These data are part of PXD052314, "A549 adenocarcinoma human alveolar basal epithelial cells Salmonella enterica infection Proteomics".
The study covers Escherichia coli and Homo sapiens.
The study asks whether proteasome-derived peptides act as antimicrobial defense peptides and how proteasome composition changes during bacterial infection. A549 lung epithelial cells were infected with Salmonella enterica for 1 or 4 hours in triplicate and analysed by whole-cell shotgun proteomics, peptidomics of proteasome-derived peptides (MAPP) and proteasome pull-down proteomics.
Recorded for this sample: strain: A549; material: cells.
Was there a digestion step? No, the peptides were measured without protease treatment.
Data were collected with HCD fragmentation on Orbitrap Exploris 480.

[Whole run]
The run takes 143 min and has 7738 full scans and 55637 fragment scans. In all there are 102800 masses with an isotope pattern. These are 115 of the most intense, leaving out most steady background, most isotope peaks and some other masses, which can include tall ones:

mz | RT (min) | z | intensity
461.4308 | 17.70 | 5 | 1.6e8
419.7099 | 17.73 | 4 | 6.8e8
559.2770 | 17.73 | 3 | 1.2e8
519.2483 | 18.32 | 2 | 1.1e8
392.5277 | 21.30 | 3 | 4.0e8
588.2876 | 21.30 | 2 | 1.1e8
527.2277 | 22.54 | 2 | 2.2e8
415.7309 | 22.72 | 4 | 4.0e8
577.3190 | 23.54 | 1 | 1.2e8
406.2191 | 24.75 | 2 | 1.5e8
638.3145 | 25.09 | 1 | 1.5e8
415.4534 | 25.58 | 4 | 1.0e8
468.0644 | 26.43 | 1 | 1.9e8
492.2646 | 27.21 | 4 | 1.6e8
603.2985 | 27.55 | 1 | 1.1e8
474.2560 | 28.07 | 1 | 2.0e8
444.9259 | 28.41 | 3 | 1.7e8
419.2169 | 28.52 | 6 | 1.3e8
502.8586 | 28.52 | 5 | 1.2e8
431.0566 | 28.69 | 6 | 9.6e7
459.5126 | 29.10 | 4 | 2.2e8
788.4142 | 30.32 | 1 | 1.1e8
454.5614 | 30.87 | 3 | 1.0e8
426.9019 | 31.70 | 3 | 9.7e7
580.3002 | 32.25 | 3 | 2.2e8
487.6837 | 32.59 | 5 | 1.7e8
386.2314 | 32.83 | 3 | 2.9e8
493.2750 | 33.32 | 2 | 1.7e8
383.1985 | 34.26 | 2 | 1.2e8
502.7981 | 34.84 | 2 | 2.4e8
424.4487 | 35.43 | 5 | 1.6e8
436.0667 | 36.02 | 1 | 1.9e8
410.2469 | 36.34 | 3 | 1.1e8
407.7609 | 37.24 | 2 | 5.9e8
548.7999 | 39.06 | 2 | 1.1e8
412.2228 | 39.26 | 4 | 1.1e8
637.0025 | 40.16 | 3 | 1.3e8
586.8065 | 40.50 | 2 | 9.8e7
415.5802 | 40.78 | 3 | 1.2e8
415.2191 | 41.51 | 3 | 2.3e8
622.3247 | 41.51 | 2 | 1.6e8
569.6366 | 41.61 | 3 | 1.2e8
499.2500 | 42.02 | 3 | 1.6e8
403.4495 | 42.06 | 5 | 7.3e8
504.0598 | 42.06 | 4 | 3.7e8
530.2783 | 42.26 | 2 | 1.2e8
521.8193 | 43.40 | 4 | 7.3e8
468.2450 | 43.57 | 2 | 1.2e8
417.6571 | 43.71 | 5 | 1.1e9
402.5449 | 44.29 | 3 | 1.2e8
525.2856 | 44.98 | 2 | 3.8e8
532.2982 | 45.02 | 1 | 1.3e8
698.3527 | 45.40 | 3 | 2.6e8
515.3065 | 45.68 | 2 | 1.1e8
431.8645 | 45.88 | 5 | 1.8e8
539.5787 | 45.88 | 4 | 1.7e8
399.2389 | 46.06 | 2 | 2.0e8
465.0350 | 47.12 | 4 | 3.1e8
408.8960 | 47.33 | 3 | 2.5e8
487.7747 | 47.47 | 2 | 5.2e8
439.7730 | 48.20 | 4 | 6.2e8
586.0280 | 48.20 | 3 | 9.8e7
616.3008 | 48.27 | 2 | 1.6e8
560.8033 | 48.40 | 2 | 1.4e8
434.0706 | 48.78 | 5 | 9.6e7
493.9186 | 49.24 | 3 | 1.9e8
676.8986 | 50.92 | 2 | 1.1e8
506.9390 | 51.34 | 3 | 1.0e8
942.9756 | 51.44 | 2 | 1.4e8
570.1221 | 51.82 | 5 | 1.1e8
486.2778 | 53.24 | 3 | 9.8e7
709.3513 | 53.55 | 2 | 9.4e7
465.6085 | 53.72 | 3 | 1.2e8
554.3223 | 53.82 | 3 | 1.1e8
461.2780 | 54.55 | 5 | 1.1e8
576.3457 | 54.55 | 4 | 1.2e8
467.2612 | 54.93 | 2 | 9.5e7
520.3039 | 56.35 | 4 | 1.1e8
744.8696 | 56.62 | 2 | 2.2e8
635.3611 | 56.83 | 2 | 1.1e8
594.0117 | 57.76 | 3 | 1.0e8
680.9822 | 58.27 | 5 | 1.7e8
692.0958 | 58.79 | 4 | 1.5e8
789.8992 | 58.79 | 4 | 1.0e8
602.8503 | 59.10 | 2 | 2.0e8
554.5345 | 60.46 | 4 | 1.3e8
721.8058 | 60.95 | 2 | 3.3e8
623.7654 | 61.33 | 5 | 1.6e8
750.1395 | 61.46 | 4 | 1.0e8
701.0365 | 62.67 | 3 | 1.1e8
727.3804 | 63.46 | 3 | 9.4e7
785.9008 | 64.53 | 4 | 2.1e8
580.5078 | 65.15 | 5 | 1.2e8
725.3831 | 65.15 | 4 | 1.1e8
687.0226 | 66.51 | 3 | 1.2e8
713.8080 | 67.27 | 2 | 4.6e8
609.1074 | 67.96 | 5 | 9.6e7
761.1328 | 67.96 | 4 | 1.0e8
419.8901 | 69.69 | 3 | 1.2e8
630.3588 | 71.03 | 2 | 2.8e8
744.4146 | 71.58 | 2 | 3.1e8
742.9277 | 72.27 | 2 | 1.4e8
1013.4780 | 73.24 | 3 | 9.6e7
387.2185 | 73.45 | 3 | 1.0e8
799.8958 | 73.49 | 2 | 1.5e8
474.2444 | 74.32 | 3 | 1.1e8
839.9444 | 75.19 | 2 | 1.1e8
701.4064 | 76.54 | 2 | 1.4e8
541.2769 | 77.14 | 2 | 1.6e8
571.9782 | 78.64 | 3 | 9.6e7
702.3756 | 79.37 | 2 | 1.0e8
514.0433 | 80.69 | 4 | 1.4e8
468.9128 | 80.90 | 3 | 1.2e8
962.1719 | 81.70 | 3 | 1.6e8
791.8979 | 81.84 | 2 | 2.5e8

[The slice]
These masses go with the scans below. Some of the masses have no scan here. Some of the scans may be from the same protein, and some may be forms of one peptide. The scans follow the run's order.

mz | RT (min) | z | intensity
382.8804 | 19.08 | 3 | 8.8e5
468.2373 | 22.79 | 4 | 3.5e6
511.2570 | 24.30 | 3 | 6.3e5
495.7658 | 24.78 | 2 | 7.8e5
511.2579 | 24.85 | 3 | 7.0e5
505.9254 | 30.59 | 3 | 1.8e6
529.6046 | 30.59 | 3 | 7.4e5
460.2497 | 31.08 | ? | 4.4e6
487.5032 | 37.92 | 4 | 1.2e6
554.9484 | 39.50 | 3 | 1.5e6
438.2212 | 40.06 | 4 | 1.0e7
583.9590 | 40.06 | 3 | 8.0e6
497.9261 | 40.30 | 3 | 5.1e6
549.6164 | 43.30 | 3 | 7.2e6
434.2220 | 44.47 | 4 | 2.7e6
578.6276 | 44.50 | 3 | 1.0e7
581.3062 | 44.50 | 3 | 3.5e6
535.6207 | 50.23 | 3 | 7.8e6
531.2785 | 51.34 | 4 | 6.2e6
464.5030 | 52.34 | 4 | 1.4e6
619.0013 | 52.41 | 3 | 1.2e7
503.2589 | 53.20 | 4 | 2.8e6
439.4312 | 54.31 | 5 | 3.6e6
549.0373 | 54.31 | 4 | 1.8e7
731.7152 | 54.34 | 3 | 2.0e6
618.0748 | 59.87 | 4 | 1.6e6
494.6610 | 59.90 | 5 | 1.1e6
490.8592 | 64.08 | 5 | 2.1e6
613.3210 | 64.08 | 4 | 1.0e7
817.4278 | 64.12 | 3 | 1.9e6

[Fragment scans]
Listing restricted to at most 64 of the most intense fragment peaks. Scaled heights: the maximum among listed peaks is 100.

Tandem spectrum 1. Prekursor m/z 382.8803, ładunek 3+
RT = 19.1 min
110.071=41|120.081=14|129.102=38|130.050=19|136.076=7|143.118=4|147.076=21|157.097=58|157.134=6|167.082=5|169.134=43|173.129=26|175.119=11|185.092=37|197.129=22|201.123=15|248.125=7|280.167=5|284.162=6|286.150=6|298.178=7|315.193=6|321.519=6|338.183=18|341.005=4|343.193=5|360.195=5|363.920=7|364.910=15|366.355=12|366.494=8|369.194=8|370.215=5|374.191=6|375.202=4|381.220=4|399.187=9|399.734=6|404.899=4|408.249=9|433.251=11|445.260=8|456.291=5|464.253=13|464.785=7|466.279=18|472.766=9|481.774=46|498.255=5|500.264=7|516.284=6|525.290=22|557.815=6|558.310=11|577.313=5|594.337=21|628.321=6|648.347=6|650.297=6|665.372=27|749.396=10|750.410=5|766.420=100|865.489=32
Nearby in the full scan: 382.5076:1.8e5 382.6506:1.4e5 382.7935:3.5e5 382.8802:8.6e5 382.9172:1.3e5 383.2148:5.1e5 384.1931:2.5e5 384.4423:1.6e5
Suggested sequence: PSPVTAQKYR
ID confidence: secure, 99%
Protein: Elongation factor 2 (EEF2, P13639)
Ion assignments:
175.12	y_1
338.18	y_2
466.28	y_3
594.34	y_4
665.37	y_5
766.42	y_6
865.49	y_7
433.25	y_7 2+
481.77	y_8 2+
321.52	y_8 3+
525.29	y_9 2+
185.09	b_2
577.31	y_4-NH3
648.35	y_5-NH3
749.40	y_6-NH3
375.20	y_6-NH3 2+
472.77	y_8-H2O 2+
516.28	y_9-H2O 2+
167.08	b_2-H2O
464.25	b_5-H2O
157.10	a_2
169.13	int. PV-CO
173.13	int. VT-CO
197.13	int. PV
201.12	int. VT
280.17	int. PVT-H2O
284.16	int. SPV
298.18	int. PVT
136.08	imm Y

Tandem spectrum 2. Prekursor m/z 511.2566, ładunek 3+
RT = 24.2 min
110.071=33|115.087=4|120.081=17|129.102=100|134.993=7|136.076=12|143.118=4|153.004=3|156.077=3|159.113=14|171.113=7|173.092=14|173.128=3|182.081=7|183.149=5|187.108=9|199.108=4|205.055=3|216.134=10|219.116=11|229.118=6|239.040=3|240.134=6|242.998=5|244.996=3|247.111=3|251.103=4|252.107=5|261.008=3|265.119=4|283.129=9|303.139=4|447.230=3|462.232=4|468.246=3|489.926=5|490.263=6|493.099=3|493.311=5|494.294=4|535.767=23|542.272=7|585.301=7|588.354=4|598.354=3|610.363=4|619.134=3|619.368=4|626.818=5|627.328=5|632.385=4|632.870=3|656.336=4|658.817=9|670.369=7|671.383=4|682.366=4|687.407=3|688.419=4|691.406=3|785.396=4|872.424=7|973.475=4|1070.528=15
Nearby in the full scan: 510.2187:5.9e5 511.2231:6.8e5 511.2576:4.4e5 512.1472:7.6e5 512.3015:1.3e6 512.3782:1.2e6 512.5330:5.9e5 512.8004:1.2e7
Suggested sequence: SKM[Oxidation]VPTSDKGRFY
ID confidence: secure, 99%
Protein: Elongation factor 2 (EEF2, P13639)
Ion assignments:
182.08	y_1
542.27	y_4
670.37	y_5
785.40	y_6
872.42	y_7
973.48	y_8
1070.53	y_9
535.77	y_9 2+
585.30	y_10 2+
658.82	y_11 2+
216.13	b_2
626.82	y_11-CH4SO 2+
199.11	b_2-NH3
489.93	parent-CH4SO 3+
120.08	imm F
136.08	imm Y
490.26	parent-CH4SO 3+ isotope

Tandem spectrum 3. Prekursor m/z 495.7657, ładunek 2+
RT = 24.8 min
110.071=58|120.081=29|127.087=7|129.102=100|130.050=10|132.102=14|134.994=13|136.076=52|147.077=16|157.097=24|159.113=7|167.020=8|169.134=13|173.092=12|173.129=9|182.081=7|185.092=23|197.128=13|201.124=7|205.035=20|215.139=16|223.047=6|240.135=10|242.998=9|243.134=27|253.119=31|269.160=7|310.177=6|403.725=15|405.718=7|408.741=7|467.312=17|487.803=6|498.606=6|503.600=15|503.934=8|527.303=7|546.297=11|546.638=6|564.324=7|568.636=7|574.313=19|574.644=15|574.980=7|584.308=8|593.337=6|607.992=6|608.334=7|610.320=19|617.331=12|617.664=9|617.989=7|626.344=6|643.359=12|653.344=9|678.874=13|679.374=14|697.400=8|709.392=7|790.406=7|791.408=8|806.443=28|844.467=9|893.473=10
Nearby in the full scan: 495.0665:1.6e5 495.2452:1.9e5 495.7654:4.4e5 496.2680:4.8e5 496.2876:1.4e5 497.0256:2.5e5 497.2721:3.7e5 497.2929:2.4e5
Compared with scan 1, the neutral mass is about 156.10 Da lighter. Shared peaks include scan 1's b_2. Moved by the same mass, divided by the ion's charge: scan 1's y_2 to 182.08 (y_1 here), y_3 to 310.18 (y_2 here), y_6 to 610.32 (y_5 here), y_7 to 709.39 (y_6 here), y_8 2+ to 403.73 (y_7 2+ here).
Suggested sequence: PSPVTAQKY
ID confidence: secure, 99%
Protein: Elongation factor 2 (EEF2, P13639)
Ion assignments:
182.08	y_1
310.18	y_2
610.32	y_5
709.39	y_6
806.44	y_7
403.73	y_7 2+
893.47	y_8
185.09	b_2
157.10	a_2
136.08	imm Y

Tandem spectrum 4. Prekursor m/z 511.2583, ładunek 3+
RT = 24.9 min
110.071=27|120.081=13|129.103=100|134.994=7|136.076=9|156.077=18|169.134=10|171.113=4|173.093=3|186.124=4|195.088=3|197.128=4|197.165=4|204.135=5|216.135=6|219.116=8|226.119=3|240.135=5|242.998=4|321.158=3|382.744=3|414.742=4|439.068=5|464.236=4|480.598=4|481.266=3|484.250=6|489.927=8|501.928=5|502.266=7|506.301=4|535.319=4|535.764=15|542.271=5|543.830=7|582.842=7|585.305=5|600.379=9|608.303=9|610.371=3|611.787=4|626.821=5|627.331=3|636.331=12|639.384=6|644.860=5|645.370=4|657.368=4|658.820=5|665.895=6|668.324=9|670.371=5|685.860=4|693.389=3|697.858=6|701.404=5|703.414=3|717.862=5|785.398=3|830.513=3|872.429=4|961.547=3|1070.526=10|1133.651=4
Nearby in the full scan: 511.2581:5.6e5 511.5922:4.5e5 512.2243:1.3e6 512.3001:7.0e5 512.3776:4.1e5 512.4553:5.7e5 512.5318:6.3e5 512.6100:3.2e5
The same precursor as scan 2. Recurring here: scan 2's y_4, y_5, y_6, y_7, y_9, y_9 2+, y_10 2+ and y_11 2+.
Suggested sequence: SKM[Oxidation]VPTSDKGRFY
ID confidence: secure, 99%
Protein: Elongation factor 2 (EEF2, P13639)
Ion assignments:
542.27	y_4
670.37	y_5
785.40	y_6
872.43	y_7
1070.53	y_9
535.76	y_9 2+
585.31	y_10 2+
658.82	y_11 2+
216.14	b_2
626.82	y_11-CH4SO 2+
489.93	parent-CH4SO 3+
120.08	imm F
136.08	imm Y

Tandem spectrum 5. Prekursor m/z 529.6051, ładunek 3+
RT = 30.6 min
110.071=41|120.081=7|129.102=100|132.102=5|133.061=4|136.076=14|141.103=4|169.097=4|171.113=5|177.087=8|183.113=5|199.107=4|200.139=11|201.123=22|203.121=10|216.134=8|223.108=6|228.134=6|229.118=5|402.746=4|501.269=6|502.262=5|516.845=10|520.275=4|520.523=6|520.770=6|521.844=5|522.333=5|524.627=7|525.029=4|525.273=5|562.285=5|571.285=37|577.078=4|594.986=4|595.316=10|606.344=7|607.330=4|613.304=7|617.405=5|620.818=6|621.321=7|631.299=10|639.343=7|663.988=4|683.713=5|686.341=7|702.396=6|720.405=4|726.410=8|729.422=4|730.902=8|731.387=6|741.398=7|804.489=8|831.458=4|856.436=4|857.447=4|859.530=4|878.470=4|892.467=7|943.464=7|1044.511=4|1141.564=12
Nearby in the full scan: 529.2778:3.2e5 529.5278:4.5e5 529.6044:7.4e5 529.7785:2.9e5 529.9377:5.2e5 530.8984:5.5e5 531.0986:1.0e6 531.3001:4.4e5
Suggested sequence: SKMVPTSDKGRFYA
ID confidence: secure, 99%
Protein: Elongation factor 2 (EEF2, P13639)
Ion assignments:
613.30	y_5
741.40	y_6
856.44	y_7
943.46	y_8
1044.51	y_9
1141.56	y_10
571.29	y_10 2+
620.82	y_11 2+
686.34	y_12 2+
216.13	b_2
562.29	y_10-H2O 2+
199.11	b_2-NH3
120.08	imm F
136.08	imm Y
621.32	y_11 2+ isotope

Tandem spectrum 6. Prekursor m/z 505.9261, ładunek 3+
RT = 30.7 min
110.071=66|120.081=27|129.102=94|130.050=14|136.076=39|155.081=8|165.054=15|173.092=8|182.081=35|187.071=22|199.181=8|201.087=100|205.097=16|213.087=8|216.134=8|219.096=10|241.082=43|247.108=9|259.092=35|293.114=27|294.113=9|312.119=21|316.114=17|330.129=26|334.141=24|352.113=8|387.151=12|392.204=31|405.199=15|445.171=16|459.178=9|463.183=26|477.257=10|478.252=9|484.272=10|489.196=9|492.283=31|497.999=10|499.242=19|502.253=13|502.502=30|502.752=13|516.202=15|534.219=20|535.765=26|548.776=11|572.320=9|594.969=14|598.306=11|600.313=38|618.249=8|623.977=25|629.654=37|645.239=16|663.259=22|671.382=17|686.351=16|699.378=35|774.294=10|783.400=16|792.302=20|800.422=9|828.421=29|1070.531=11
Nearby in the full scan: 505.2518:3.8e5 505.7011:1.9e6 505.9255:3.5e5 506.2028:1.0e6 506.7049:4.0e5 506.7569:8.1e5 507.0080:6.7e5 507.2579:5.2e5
Compared with scan 2, the neutral mass is about 15.99 Da lighter. Shared peaks include scan 2's b_2, y_1, y_9 and y_9 2+.
Suggested sequence: SKMVPTSDKGRFY
ID confidence: favoured, 80%
Protein: Elongation factor 2 (EEF2, P13639), if the peptide is right
Ion assignments:
182.08	y_1
1070.53	y_9
535.77	y_9 2+
216.13	b_2
120.08	imm F
136.08	imm Y

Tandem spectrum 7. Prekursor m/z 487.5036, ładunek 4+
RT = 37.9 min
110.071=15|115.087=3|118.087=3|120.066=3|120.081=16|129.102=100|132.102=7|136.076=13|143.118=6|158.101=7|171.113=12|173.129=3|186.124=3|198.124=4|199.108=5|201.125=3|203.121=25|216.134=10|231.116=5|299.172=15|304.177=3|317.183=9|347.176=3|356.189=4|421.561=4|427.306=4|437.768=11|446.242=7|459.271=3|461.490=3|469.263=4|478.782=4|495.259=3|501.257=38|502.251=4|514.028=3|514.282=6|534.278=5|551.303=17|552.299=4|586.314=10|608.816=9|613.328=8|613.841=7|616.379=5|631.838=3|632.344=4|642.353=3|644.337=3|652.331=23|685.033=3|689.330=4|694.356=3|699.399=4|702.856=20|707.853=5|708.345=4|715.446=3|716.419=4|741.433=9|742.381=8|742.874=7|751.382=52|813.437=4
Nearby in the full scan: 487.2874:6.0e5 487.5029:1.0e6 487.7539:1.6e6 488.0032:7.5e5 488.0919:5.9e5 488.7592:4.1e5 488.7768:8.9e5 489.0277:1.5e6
Suggested sequence: SKMVPTSDKGRFYAFGR
ID confidence: probable, 90%
Protein: Elongation factor 2 (EEF2, P13639)
Ion assignments:
551.30	y_9 2+
608.82	y_10 2+
652.33	y_11 2+
702.86	y_12 2+
751.38	y_13 2+
501.26	y_13 3+
534.28	y_14 3+
216.13	b_2
347.18	b_3
446.24	b_4
644.34	b_6
742.38	y_13-H2O 2+
742.87	y_13-NH3 2+
198.12	b_2-H2O
199.11	b_2-NH3
120.08	imm F
136.08	imm Y

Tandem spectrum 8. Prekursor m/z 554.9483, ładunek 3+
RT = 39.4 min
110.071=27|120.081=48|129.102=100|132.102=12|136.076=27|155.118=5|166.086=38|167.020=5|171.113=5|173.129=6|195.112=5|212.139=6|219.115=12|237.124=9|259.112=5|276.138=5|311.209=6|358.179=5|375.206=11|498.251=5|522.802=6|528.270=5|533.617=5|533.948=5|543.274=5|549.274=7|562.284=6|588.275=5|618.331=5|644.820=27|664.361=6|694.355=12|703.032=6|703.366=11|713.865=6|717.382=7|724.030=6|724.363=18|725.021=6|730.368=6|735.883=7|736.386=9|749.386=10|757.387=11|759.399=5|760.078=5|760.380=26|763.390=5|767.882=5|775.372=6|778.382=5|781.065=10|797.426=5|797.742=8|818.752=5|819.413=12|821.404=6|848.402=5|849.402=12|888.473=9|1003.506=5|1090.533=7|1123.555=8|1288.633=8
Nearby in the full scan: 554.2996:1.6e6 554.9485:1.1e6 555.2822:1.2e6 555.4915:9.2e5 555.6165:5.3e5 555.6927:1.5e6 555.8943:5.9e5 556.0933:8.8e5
Suggested sequence: KM[Oxidation]VPTSDKGRFYAF
ID confidence: secure, 99%
Protein: Elongation factor 2 (EEF2, P13639)
Ion assignments:
166.09	y_1
237.12	y_2
760.38	y_6
888.47	y_7
1003.51	y_8
1090.53	y_9
1288.63	y_11
644.82	y_11 2+
694.36	y_12 2+
276.14	b_2
375.21	b_3
775.37	b_7
713.87	b_12 2+
749.39	b_13 2+
219.12	y_2-H2O
212.14	b_2-CH4SO
259.11	b_2-NH3
311.21	b_3-CH4SO
358.18	b_3-NH3
533.62	parent-CH4SO 3+
549.27	parent-NH3 3+
120.08	imm F
136.08	imm Y
533.95	parent-CH4SO 3+ isotope

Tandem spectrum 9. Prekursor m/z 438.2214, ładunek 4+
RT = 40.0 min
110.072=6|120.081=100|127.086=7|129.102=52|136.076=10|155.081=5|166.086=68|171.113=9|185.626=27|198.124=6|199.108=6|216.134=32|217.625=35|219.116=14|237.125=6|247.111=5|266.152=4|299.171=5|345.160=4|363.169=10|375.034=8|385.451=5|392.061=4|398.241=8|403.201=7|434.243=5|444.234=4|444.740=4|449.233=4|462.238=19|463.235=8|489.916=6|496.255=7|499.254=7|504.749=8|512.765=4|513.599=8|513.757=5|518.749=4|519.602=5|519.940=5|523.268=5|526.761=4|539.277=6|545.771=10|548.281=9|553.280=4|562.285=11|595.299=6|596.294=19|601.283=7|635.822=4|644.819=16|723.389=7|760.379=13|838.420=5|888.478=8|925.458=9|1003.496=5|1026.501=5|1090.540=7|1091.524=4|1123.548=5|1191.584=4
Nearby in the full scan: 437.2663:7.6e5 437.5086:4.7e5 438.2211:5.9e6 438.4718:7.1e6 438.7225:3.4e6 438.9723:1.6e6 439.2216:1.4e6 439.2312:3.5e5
Relative to scan 8, the neutral mass is about 87.03 Da heavier. Recurring here: scan 8's y_1, y_2, y_6, y_7, y_8, y_9 and y_11 2+. Shifted by that mass: scan 8's b_2 to 363.17 (b_3 here), b_3 to 462.24 (b_4 here).
Suggested sequence: SKM[Oxidation]VPTSDKGRFYAF
ID confidence: secure, 99%
Protein: Elongation factor 2 (EEF2, P13639)
Ion assignments:
166.09	y_1
237.13	y_2
760.38	y_6
888.48	y_7
444.74	y_7 2+
1003.50	y_8
1090.54	y_9
545.77	y_9 2+
1191.58	y_10
596.29	y_10 2+
644.82	y_11 2+
463.24	y_12 3+
216.13	b_2
363.17	b_3
462.24	b_4
635.82	y_11-H2O 2+
198.12	b_2-H2O
199.11	b_2-NH3
299.17	b_3-CH4SO
345.16	b_3-H2O
398.24	b_4-CH4SO
434.24	a_4
219.12	int. M[Oxidation]V-CO
247.11	int. M[Oxidation]V
120.08	imm F
136.08	imm Y

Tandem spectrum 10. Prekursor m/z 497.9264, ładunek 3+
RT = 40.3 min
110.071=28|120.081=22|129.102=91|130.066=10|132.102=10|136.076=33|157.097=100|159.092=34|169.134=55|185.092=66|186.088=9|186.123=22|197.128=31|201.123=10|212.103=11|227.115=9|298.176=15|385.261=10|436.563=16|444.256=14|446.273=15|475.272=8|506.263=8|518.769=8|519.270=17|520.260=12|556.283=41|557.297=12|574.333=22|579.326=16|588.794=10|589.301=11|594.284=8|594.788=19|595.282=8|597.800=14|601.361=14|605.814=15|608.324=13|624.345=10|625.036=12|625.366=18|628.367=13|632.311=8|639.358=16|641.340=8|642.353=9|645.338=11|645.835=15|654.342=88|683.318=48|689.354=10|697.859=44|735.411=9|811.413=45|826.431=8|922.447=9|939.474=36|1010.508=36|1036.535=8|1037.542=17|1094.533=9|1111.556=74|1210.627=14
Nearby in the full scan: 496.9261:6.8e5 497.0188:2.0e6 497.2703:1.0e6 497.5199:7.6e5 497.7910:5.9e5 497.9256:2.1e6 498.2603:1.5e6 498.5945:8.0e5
Against scan 1, the neutral mass is about 345.14 Da heavier. Shared peaks include that scan's b_2. Shifted by that mass: scan 1's y_1 to 520.26 (y_4 here), y_2 to 683.32 (y_5 here), y_3 to 811.41 (y_6 here), y_4 to 939.47 (y_7 here), y_5 to 1010.51 (y_8 here).
Suggested sequence: PSPVTAQKYRCEL
ID confidence: secure, 99%
Protein: Elongation factor 2 (EEF2, P13639)
Ion assignments:
132.10	y_1
520.26	y_4
683.32	y_5
811.41	y_6
939.47	y_7
1010.51	y_8
1111.56	y_9
556.28	y_9 2+
1210.63	y_10
605.81	y_10 2+
654.34	y_11 2+
436.56	y_11 3+
697.86	y_12 2+
185.09	b_2
922.45	y_7-NH3
1094.53	y_9-NH3
645.34	y_11-H2O 2+
645.84	y_11-NH3 2+
157.10	a_2
169.13	int. PV-CO
197.13	int. PV
201.12	int. VT
298.18	int. PVT
625.37	int. PVTAQK
136.08	imm Y

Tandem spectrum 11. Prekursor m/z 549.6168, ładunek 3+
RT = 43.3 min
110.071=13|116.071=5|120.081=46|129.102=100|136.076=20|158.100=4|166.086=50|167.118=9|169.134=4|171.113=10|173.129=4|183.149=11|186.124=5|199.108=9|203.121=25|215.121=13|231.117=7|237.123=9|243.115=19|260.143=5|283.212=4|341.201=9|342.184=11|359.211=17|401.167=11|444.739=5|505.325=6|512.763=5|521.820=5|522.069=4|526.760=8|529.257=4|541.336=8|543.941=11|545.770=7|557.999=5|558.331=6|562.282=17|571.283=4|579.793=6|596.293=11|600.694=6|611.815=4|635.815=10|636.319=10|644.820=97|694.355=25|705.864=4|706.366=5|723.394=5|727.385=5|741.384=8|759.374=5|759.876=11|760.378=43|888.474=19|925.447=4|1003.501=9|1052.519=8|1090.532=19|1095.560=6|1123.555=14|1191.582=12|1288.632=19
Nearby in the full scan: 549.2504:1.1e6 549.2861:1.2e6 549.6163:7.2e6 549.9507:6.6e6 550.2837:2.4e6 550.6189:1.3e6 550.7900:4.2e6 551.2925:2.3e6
Relative to scan 8, the neutral mass is about 15.99 Da lighter. Shared peaks include scan 8's y_2, y_6, y_7, y_8, y_9, y_11, y_11 2+ and y_12 2+. Shifted by that mass, divided by the ion's charge: scan 8's b_2 to 260.14, b_3 to 359.21, b_7 to 759.37, b_12 2+ to 705.86, b_13 2+ to 741.38.
Suggested sequence: KMVPTSDKGRFYAF
ID confidence: secure, 99%
Protein: Elongation factor 2 (EEF2, P13639)
Ion assignments:
166.09	y_1
237.12	y_2
760.38	y_6
888.47	y_7
444.74	y_7 2+
1003.50	y_8
1090.53	y_9
545.77	y_9 2+
1191.58	y_10
596.29	y_10 2+
1288.63	y_11
644.82	y_11 2+
694.36	y_12 2+
759.88	y_13 2+
260.14	b_2
359.21	b_3
759.37	b_7
705.86	b_12 2+
741.38	b_13 2+
635.82	y_11-H2O 2+
243.12	b_2-NH3
341.20	b_3-H2O
342.18	b_3-NH3
543.94	parent-NH3 3+
171.11	int. PT-CO
186.12	int. KG
199.11	int. PT
203.12	int. MV-CO
231.12	int. MV
401.17	int. PTSD
120.08	imm F
136.08	imm Y
636.32	y_11-H2O 2+ isotope
706.37	b_12 2+ isotope

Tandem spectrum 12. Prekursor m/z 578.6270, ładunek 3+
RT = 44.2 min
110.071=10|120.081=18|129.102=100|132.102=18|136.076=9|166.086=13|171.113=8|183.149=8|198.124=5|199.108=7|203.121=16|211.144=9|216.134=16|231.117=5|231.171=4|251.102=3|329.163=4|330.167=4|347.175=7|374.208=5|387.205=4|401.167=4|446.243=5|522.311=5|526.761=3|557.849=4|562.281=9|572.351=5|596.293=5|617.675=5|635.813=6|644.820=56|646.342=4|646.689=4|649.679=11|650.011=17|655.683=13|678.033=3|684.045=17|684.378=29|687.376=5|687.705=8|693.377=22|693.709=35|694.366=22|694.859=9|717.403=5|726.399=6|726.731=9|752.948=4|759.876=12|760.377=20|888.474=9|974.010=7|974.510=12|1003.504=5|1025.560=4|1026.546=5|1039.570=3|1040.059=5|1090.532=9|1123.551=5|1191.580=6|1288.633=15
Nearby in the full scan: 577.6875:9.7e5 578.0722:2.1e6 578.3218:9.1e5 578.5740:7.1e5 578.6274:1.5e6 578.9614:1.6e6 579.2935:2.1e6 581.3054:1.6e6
Against scan 9, the neutral mass is about 16.00 Da lighter. Recurring here: that scan's y_1, y_6, y_7, y_8, y_9, y_10, y_10 2+ and y_11 2+. Moved by the same mass: scan 9's b_3 to 347.18, b_4 to 446.24.
Suggested sequence: SKMVPTSDKGRFYAF
ID confidence: secure, 99%
Protein: Elongation factor 2 (EEF2, P13639)
Ion assignments:
166.09	y_1
760.38	y_6
888.47	y_7
1003.50	y_8
1090.53	y_9
1191.58	y_10
596.29	y_10 2+
1288.63	y_11
644.82	y_11 2+
759.88	y_13 2+
216.13	b_2
347.18	b_3
446.24	b_4
635.81	y_11-H2O 2+
198.12	b_2-H2O
199.11	b_2-NH3
329.16	b_3-H2O
401.17	int. PTSD
120.08	imm F
136.08	imm Y

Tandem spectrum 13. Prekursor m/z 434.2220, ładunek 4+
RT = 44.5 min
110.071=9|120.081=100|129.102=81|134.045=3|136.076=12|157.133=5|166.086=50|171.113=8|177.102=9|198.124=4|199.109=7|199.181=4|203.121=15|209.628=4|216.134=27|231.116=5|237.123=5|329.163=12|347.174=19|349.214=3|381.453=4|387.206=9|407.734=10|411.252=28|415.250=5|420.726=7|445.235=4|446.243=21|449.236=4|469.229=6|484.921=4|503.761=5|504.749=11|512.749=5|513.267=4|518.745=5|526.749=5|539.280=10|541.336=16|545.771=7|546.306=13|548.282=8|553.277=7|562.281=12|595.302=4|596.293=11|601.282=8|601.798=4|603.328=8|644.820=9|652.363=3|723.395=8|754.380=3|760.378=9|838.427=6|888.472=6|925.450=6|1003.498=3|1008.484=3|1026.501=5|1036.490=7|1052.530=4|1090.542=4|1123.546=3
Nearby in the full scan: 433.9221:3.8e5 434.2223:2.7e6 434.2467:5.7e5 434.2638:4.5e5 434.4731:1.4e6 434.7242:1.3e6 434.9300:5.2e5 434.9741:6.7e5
The same neutral mass as scan 12, in a different charge state and at about the same time. Shared peaks include that scan's b_3, b_4, y_1, y_6, y_7, y_8, y_10 2+ and y_11 2+.
Suggested sequence: SKMVPTSDKGRFYAF
ID confidence: secure, 99%
Protein: Elongation factor 2 (EEF2, P13639)
Ion assignments:
166.09	y_1
237.12	y_2
760.38	y_6
888.47	y_7
1003.50	y_8
545.77	y_9 2+
596.29	y_10 2+
644.82	y_11 2+
216.13	b_2
347.17	b_3
446.24	b_4
198.12	b_2-H2O
199.11	b_2-NH3
329.16	b_3-H2O
203.12	int. MV-CO
231.12	int. MV
120.08	imm F
136.08	imm Y

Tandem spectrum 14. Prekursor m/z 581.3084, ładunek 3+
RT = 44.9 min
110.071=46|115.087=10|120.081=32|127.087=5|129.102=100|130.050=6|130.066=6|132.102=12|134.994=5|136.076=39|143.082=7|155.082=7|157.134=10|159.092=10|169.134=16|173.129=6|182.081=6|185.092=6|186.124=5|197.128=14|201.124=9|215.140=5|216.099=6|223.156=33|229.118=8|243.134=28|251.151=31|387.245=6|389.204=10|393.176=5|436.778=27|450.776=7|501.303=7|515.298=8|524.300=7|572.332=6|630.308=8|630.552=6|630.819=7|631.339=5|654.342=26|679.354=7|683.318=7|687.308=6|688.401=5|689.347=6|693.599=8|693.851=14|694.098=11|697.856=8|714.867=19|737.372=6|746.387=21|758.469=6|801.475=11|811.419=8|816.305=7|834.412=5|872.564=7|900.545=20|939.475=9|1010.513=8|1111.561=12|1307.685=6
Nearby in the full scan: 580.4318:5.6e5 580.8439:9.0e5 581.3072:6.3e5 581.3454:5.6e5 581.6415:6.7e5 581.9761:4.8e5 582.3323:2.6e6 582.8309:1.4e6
Relative to scan 10, the neutral mass is about 250.15 Da heavier. Shared peaks include scan 10's y_1, y_5, y_6, y_7, y_8, y_9, y_11 2+ and y_12 2+.
Suggested sequence: HLPSPVTAQKYRCEL
ID confidence: secure, 99%
Protein: Elongation factor 2 (EEF2, P13639)
Ion assignments:
132.10	y_1
683.32	y_5
811.42	y_6
939.48	y_7
1010.51	y_8
1111.56	y_9
1307.69	y_11
654.34	y_11 2+
697.86	y_12 2+
746.39	y_13 2+
251.15	b_2
243.13	y_2-H2O
689.35	y_12-NH3 2+
737.37	y_13-H2O 2+
223.16	a_2
110.07	imm H
136.08	imm Y

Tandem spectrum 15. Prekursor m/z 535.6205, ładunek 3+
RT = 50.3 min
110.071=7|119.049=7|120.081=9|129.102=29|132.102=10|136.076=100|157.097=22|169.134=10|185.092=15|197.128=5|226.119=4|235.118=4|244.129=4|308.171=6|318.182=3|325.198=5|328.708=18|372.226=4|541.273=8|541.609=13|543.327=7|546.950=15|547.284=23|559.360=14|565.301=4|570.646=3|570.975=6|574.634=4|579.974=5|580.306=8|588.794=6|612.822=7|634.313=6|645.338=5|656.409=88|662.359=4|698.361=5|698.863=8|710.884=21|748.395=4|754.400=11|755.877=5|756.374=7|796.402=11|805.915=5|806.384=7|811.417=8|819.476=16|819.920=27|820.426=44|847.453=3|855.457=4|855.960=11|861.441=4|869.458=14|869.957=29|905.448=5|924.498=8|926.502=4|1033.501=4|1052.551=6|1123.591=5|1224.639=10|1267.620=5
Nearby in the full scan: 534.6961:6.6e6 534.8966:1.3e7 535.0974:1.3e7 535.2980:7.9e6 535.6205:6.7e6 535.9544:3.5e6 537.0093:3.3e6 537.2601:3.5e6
Against scan 10, the neutral mass is about 113.08 Da heavier. The peaks in common include scan 10's b_2 and y_1. Shifted by that mass: scan 10's y_5 to 796.40 (y_6 here), y_6 to 924.50 (y_7 here), y_7 to 1052.55 (y_8 here), y_8 to 1123.59 (y_9 here), y_9 to 1224.64 (y_10 here).
Suggested sequence: PSPVTAQKYRCELL
ID confidence: secure, 99%
Protein: Elongation factor 2 (EEF2, P13639)
Ion assignments:
132.10	y_1
796.40	y_6
924.50	y_7
1052.55	y_8
1123.59	y_9
1224.64	y_10
612.82	y_10 2+
662.36	y_11 2+
710.88	y_12 2+
754.40	y_13 2+
185.09	b_2
308.17	y_5-H2O 2+
157.10	a_2
136.08	imm Y
Likely interfering peptide: KDKPHNIFKRDGSDVIYPARISL (5+, m/z 534.70): b_2 244.13, b_3 372.23, y_5 559.36, y_6 656.41, y_7 819.48

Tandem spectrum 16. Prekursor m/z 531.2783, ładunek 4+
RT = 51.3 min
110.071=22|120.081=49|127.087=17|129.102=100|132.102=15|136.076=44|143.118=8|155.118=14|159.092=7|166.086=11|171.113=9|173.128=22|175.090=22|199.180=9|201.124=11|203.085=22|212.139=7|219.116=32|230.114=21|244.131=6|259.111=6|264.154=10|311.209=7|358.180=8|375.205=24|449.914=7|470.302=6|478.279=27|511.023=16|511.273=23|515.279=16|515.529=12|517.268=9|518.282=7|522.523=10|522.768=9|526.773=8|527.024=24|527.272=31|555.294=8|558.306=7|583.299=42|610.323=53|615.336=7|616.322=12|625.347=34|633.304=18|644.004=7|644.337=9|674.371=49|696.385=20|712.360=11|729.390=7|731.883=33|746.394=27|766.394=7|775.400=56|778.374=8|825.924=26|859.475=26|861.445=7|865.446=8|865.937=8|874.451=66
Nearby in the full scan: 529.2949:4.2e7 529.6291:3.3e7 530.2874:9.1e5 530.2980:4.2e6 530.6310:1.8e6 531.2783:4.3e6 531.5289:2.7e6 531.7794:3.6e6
Compared with scan 8, the neutral mass is about 459.26 Da heavier. The peaks in common include that scan's b_3 and y_1. Shifted by that mass, divided by the ion's charge: scan 8's y_2 to 696.39 (y_6 here), y_11 2+ to 874.45 (y_15 2+ here).
Suggested sequence: KM[Oxidation]VPTSDKGRFYAFGRVF
ID confidence: secure, 99%
Protein: Elongation factor 2 (EEF2, P13639)
Ion assignments:
166.09	y_1
478.28	y_4
625.35	y_5
696.39	y_6
610.32	y_10 2+
674.37	y_11 2+
449.91	y_11 3+
731.88	y_12 2+
775.40	y_13 2+
517.27	y_13 3+
825.92	y_14 2+
874.45	y_15 2+
583.30	y_15 3+
616.32	y_16 3+
375.21	b_3
766.39	y_13-H2O 2+
865.45	y_15-H2O 2+
865.94	y_15-NH3 2+
212.14	b_2-CH4SO
259.11	b_2-NH3
311.21	b_3-CH4SO
358.18	b_3-NH3
555.29	b_5-H2O
515.28	parent-CH4SO 4+
526.77	parent-H2O 4+
527.02	parent-NH3 4+
244.13	int. DK
120.08	imm F
136.08	imm Y
515.53	parent-CH4SO 4+ isotope
527.27	parent-NH3 4+ isotope

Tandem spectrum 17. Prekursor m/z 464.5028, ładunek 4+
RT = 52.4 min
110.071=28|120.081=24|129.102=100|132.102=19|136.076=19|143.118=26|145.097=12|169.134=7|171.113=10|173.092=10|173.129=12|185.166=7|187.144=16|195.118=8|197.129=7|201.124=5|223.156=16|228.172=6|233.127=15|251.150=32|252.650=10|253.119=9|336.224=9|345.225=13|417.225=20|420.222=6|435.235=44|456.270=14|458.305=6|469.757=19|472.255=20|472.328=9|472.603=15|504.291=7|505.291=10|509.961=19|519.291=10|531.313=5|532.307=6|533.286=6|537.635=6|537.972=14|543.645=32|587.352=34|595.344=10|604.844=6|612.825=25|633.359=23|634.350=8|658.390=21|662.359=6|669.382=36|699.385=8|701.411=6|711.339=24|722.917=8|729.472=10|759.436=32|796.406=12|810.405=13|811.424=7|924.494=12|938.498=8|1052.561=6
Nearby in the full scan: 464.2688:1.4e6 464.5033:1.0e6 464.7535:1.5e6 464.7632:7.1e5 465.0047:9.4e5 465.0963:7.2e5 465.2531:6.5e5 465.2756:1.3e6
Compared with scan 14, the neutral mass is about 113.08 Da heavier. Recurring here: scan 14's b_2 and y_1. Shifted by that mass: that scan's y_5 to 796.41 (y_6 here), y_6 to 924.49 (y_7 here), y_7 to 1052.56 (y_8 here).
Suggested sequence: HLPSPVTAQKYRCELL
ID confidence: secure, 99%
Protein: Elongation factor 2 (EEF2, P13639)
Ion assignments:
132.10	y_1
796.41	y_6
924.49	y_7
1052.56	y_8
612.83	y_10 2+
662.36	y_11 2+
251.15	b_2
435.24	b_4
417.23	b_4-H2O
223.16	a_2
420.22	int. QKY
110.07	imm H
136.08	imm Y

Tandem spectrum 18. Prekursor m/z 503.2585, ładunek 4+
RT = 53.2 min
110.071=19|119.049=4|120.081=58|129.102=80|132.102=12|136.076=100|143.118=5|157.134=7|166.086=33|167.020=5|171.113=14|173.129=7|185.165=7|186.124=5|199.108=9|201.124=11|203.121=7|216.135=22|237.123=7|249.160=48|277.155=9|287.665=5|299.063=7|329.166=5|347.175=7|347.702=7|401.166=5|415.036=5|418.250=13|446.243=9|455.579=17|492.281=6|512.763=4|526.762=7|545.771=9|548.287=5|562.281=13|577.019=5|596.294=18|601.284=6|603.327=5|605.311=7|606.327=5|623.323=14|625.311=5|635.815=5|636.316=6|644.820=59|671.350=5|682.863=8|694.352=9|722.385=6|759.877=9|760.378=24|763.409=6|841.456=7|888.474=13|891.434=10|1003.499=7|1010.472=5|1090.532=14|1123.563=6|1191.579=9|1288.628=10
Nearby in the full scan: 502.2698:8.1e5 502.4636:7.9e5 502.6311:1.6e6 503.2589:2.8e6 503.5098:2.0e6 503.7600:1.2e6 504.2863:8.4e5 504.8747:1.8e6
Relative to scan 12, the neutral mass is about 276.15 Da heavier. Recurring here: scan 12's y_7, y_8, y_9, y_10, y_10 2+, y_11, y_11 2+ and y_13 2+. Shifted by that mass: scan 12's b_2 to 492.28 (b_4 here), b_3 to 623.32 (b_5 here), b_4 to 722.39 (b_6 here).
Suggested sequence: YISKMVPTSDKGRFYAF
ID confidence: secure, 99%
Protein: Elongation factor 2 (EEF2, P13639)
Ion assignments:
166.09	y_1
237.12	y_2
760.38	y_6
888.47	y_7
1003.50	y_8
1090.53	y_9
545.77	y_9 2+
1191.58	y_10
596.29	y_10 2+
1288.63	y_11
644.82	y_11 2+
694.35	y_12 2+
759.88	y_13 2+
277.16	b_2
492.28	b_4
623.32	b_5
722.39	b_6
635.82	y_11-H2O 2+
605.31	b_5-H2O
249.16	a_2
171.11	int. PT-CO
173.13	int. IS-CO
186.12	int. KG
199.11	int. PT
201.12	int. IS
216.14	int. SK
329.17	int. SKM-H2O
347.18	int. SKM
401.17	int. PTSD
446.24	int. SKMV
120.08	imm F
136.08	imm Y
636.32	y_11-H2O 2+ isotope

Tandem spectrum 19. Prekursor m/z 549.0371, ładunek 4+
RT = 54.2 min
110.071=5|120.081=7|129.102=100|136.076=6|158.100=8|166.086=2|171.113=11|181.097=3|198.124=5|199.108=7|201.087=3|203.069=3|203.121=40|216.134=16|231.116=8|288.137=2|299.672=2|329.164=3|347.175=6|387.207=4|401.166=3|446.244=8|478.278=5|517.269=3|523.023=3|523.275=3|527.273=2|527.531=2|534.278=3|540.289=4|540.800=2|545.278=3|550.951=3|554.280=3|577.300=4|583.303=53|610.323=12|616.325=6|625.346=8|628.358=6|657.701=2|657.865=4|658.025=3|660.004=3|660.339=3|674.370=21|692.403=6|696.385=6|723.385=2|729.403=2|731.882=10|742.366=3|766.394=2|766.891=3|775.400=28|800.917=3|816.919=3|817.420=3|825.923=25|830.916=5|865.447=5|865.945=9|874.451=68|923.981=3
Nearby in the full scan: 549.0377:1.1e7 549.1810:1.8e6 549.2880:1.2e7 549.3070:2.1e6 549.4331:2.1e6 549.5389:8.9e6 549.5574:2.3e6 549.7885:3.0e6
Against scan 7, this peptide measures about 246.13 Da heavier. Shared peaks include that scan's b_2, b_3 and b_4. Moved by the same mass, divided by the ion's charge: that scan's y_9 2+ to 674.37 (y_11 2+ here), y_10 2+ to 731.88 (y_12 2+ here), y_11 2+ to 775.40 (y_13 2+ here), y_12 2+ to 825.92 (y_14 2+ here), y_13 2+ to 874.45 (y_15 2+ here).
Suggested sequence: SKMVPTSDKGRFYAFGRVF
ID confidence: secure, 99%
Protein: Elongation factor 2 (EEF2, P13639)
Ion assignments:
166.09	y_1
478.28	y_4
625.35	y_5
696.39	y_6
610.32	y_10 2+
674.37	y_11 2+
731.88	y_12 2+
775.40	y_13 2+
517.27	y_13 3+
825.92	y_14 2+
550.95	y_14 3+
874.45	y_15 2+
583.30	y_15 3+
923.98	y_16 2+
616.33	y_16 3+
660.00	y_17 3+
216.13	b_2
347.18	b_3
446.24	b_4
766.39	y_13-H2O 2+
766.89	y_13-NH3 2+
816.92	y_14-H2O 2+
865.45	y_15-H2O 2+
865.95	y_15-NH3 2+
198.12	b_2-H2O
199.11	b_2-NH3
329.16	b_3-H2O
203.12	int. MV-CO
231.12	int. MV
401.17	int. PTSD
120.08	imm F
136.08	imm Y
660.34	y_17 3+ isotope
817.42	y_14-H2O 2+ isotope

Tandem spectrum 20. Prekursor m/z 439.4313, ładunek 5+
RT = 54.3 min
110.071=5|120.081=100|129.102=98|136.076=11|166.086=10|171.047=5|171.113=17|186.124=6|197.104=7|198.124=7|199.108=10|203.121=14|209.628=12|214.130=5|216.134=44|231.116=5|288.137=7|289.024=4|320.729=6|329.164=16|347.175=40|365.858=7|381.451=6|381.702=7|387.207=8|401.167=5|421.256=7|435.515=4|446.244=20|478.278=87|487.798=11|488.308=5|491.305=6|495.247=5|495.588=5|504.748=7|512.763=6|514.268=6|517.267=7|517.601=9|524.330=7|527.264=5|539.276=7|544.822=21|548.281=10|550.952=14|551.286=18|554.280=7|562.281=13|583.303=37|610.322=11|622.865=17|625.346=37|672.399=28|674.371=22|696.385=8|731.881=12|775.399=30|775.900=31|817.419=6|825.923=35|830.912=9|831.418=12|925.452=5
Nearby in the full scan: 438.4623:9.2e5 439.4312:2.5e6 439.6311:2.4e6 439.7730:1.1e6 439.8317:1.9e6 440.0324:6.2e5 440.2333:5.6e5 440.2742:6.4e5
The same neutral mass as scan 19, in a different charge state and at about the same time. Recurring here: that scan's y_10 2+, y_11 2+, y_12 2+, y_13 2+, y_13 3+, y_14 2+, y_14 3+ and y_15 3+.
Suggested sequence: SKMVPTSDKGRFYAFGRVF
ID confidence: secure, 99%
Protein: Elongation factor 2 (EEF2, P13639)
Ion assignments:
166.09	y_1
421.26	y_3
478.28	y_4
625.35	y_5
696.39	y_6
610.32	y_10 2+
674.37	y_11 2+
731.88	y_12 2+
775.40	y_13 2+
517.27	y_13 3+
825.92	y_14 2+
550.95	y_14 3+
583.30	y_15 3+
216.13	b_2
347.18	b_3
446.24	b_4
495.25	y_8-NH3 2+
198.12	b_2-H2O
199.11	b_2-NH3
329.16	b_3-H2O
775.90	b_14-H2O 2+
186.12	int. KG
203.12	int. MV-CO
214.13	int. GR
231.12	int. MV
401.17	int. PTSD
120.08	imm F
136.08	imm Y
517.60	y_13 3+ isotope
551.29	y_14 3+ isotope

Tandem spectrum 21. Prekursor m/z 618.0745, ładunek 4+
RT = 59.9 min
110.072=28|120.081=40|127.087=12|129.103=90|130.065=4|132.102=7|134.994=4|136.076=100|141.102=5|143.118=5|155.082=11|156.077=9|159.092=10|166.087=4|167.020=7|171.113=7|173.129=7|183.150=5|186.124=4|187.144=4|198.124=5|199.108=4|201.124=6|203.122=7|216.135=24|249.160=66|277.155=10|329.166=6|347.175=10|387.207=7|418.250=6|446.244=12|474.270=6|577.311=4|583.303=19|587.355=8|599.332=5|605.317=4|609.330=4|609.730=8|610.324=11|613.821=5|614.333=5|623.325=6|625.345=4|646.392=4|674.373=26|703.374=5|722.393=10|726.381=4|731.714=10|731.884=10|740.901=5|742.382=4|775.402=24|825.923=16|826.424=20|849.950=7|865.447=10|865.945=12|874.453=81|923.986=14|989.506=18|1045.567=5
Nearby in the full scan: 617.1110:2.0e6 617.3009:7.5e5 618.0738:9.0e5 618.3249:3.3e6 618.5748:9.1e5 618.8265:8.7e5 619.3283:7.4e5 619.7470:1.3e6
Against scan 20, this peptide measures about 276.15 Da heavier. The peaks in common include scan 20's y_1, y_5, y_10 2+, y_11 2+, y_12 2+, y_13 2+, y_14 2+ and y_15 3+. Shifted by that mass: scan 20's b_3 to 623.33 (b_5 here), b_4 to 722.39 (b_6 here).
Suggested sequence: YISKMVPTSDKGRFYAFGRVF
ID confidence: secure, 99%
Protein: Elongation factor 2 (EEF2, P13639)
Ion assignments:
166.09	y_1
625.35	y_5
610.32	y_10 2+
674.37	y_11 2+
731.88	y_12 2+
775.40	y_13 2+
825.92	y_14 2+
874.45	y_15 2+
583.30	y_15 3+
923.99	y_16 2+
989.51	y_17 2+
731.71	y_19 3+
577.31	y_20 4+
277.16	b_2
623.33	b_5
722.39	b_6
865.45	y_15-H2O 2+
865.95	y_15-NH3 2+
474.27	b_4-H2O
605.32	b_5-H2O
249.16	a_2
613.82	parent-NH3 4+
171.11	int. PT-CO
173.13	int. IS-CO
186.12	int. KG
198.12	int. SK-H2O
199.11	int. PT
201.12	int. IS
216.14	int. SK
329.17	int. SKM-H2O
347.18	int. SKM
446.24	int. SKMV
120.08	imm F
136.08	imm Y
826.42	y_14 2+ isotope

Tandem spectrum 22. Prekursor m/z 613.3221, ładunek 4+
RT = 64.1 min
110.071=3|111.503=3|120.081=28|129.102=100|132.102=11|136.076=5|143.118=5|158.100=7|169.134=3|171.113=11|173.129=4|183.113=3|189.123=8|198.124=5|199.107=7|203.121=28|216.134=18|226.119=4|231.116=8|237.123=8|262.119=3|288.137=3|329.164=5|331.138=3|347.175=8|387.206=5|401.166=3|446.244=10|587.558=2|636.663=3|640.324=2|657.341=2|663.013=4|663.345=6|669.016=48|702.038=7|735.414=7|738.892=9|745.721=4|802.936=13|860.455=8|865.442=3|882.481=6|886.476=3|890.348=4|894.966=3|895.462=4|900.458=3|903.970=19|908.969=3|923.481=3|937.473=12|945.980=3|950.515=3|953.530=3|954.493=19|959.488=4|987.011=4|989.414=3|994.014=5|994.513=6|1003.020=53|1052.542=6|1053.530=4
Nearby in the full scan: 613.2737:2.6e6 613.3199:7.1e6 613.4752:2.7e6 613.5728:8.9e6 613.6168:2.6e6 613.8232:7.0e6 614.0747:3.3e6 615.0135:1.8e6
Against scan 20, this peptide measures about 257.14 Da heavier. Shared peaks include scan 20's b_2, b_3 and b_4. Shifted by that mass, divided by the ion's charge: that scan's y_4 to 735.41 (y_7 here), y_5 to 882.48 (y_8 here), y_6 to 953.53 (y_9 here), y_10 2+ to 738.89 (y_13 2+ here), y_11 2+ to 802.94 (y_14 2+ here).
Suggested sequence: SKMVPTSDKGRFYAFGRVFSGL
ID confidence: secure, 99%
Protein: Elongation factor 2 (EEF2, P13639)
Ion assignments:
132.10	y_1
189.12	y_2
735.41	y_7
882.48	y_8
953.53	y_9
738.89	y_13 2+
802.94	y_14 2+
860.46	y_15 2+
903.97	y_16 2+
954.49	y_17 2+
636.66	y_17 3+
1003.02	y_18 2+
669.02	y_18 3+
702.04	y_19 3+
745.72	y_20 3+
216.13	b_2
347.18	b_3
446.24	b_4
171.11	y_2-H2O
894.97	y_16-H2O 2+
895.46	y_16-NH3 2+
945.98	y_17-NH3 2+
994.01	y_18-H2O 2+
994.51	y_18-NH3 2+
198.12	b_2-H2O
199.11	b_2-NH3
329.16	b_3-H2O
203.12	int. MV-CO
231.12	int. MV
401.17	int. PTSD
120.08	imm F
136.08	imm Y

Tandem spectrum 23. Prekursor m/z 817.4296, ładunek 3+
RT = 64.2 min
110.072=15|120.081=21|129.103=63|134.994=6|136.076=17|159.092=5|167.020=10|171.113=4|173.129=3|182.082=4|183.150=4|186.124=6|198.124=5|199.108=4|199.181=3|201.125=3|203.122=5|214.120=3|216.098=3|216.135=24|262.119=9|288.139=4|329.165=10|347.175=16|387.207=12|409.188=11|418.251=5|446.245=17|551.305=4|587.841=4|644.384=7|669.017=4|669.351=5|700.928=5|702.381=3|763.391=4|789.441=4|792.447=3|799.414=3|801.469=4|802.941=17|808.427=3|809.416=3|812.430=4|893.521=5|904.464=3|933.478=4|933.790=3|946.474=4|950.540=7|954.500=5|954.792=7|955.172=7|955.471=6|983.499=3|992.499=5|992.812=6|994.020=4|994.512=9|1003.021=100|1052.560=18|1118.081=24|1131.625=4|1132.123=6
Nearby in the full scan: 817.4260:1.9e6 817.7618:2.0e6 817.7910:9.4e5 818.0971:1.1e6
The same neutral mass as scan 22, in a different charge state and at about the same time. Recurring here: scan 22's b_2, b_3, b_4, y_14 2+, y_17 2+ and y_18 2+.
Suggested sequence: SKMVPTSDKGRFYAFGRVFSGL
ID confidence: uncertain, 60%
Protein: Elongation factor 2 (EEF2, P13639), if the peptide is right
Ion assignments:
802.94	y_14 2+
954.50	y_17 2+
1003.02	y_18 2+
1052.56	y_19 2+
1118.08	y_20 2+
216.14	b_2
347.18	b_3
446.25	b_4
171.11	y_2-H2O
994.02	y_18-H2O 2+
994.51	y_18-NH3 2+
198.12	b_2-H2O
199.11	b_2-NH3
329.17	b_3-H2O
418.25	a_4
186.12	int. KG
120.08	imm F
136.08	imm Y

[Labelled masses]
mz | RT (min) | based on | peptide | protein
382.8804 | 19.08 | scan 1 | PSPVTAQKYR | EEF2
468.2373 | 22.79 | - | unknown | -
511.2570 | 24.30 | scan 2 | SKM[Oxidation]VPTSDKGRFY | EEF2
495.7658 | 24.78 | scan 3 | PSPVTAQKY | EEF2
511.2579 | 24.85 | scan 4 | SKM[Oxidation]VPTSDKGRFY | EEF2
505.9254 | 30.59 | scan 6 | SKMVPTSDKGRFY (uncertain) | EEF2, if the peptide is right
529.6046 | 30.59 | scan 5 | SKMVPTSDKGRFYA | EEF2
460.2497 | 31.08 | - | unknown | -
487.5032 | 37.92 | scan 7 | SKMVPTSDKGRFYAFGR | EEF2
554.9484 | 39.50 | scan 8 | KM[Oxidation]VPTSDKGRFYAF | EEF2
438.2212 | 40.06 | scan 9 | SKM[Oxidation]VPTSDKGRFYAF | EEF2
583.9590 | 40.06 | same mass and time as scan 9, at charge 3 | SKM[Oxidation]VPTSDKGRFYAF | EEF2
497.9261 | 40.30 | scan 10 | PSPVTAQKYRCEL | EEF2
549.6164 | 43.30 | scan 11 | KMVPTSDKGRFYAF | EEF2
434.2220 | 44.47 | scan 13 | SKMVPTSDKGRFYAF | EEF2
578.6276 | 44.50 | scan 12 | SKMVPTSDKGRFYAF | EEF2
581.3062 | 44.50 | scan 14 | HLPSPVTAQKYRCEL | EEF2
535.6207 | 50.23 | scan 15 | PSPVTAQKYRCELL | EEF2
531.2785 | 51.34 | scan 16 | KM[Oxidation]VPTSDKGRFYAFGRVF | EEF2
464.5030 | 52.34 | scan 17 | HLPSPVTAQKYRCELL | EEF2
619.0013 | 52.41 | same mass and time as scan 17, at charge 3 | HLPSPVTAQKYRCELL | EEF2
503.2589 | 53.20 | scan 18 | YISKMVPTSDKGRFYAF | EEF2
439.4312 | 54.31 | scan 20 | SKMVPTSDKGRFYAFGRVF | EEF2
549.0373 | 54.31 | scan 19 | SKMVPTSDKGRFYAFGRVF | EEF2
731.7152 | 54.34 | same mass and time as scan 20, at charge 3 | SKMVPTSDKGRFYAFGRVF | EEF2
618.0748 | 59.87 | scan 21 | YISKMVPTSDKGRFYAFGRVF | EEF2
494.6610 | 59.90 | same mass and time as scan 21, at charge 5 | YISKMVPTSDKGRFYAFGRVF | EEF2
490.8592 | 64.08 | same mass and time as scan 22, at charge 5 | SKMVPTSDKGRFYAFGRVFSGL | EEF2
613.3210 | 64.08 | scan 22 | SKMVPTSDKGRFYAFGRVFSGL | EEF2
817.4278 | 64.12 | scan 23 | SKMVPTSDKGRFYAFGRVFSGL (uncertain) | EEF2, if the peptide is right

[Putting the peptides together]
- Scans 1, 2, 3, 4, 5, 7, 8, 9, 10, 11, 12, 13, 14, 15, 16, 17, 18, 19, 20, 21 and 22: 16 peptides of Elongation factor 2 (EEF2, P13639). These scans cover residues 357-372 and 397-420 of its 858 residues. Scans 6 and 23 may belong here too.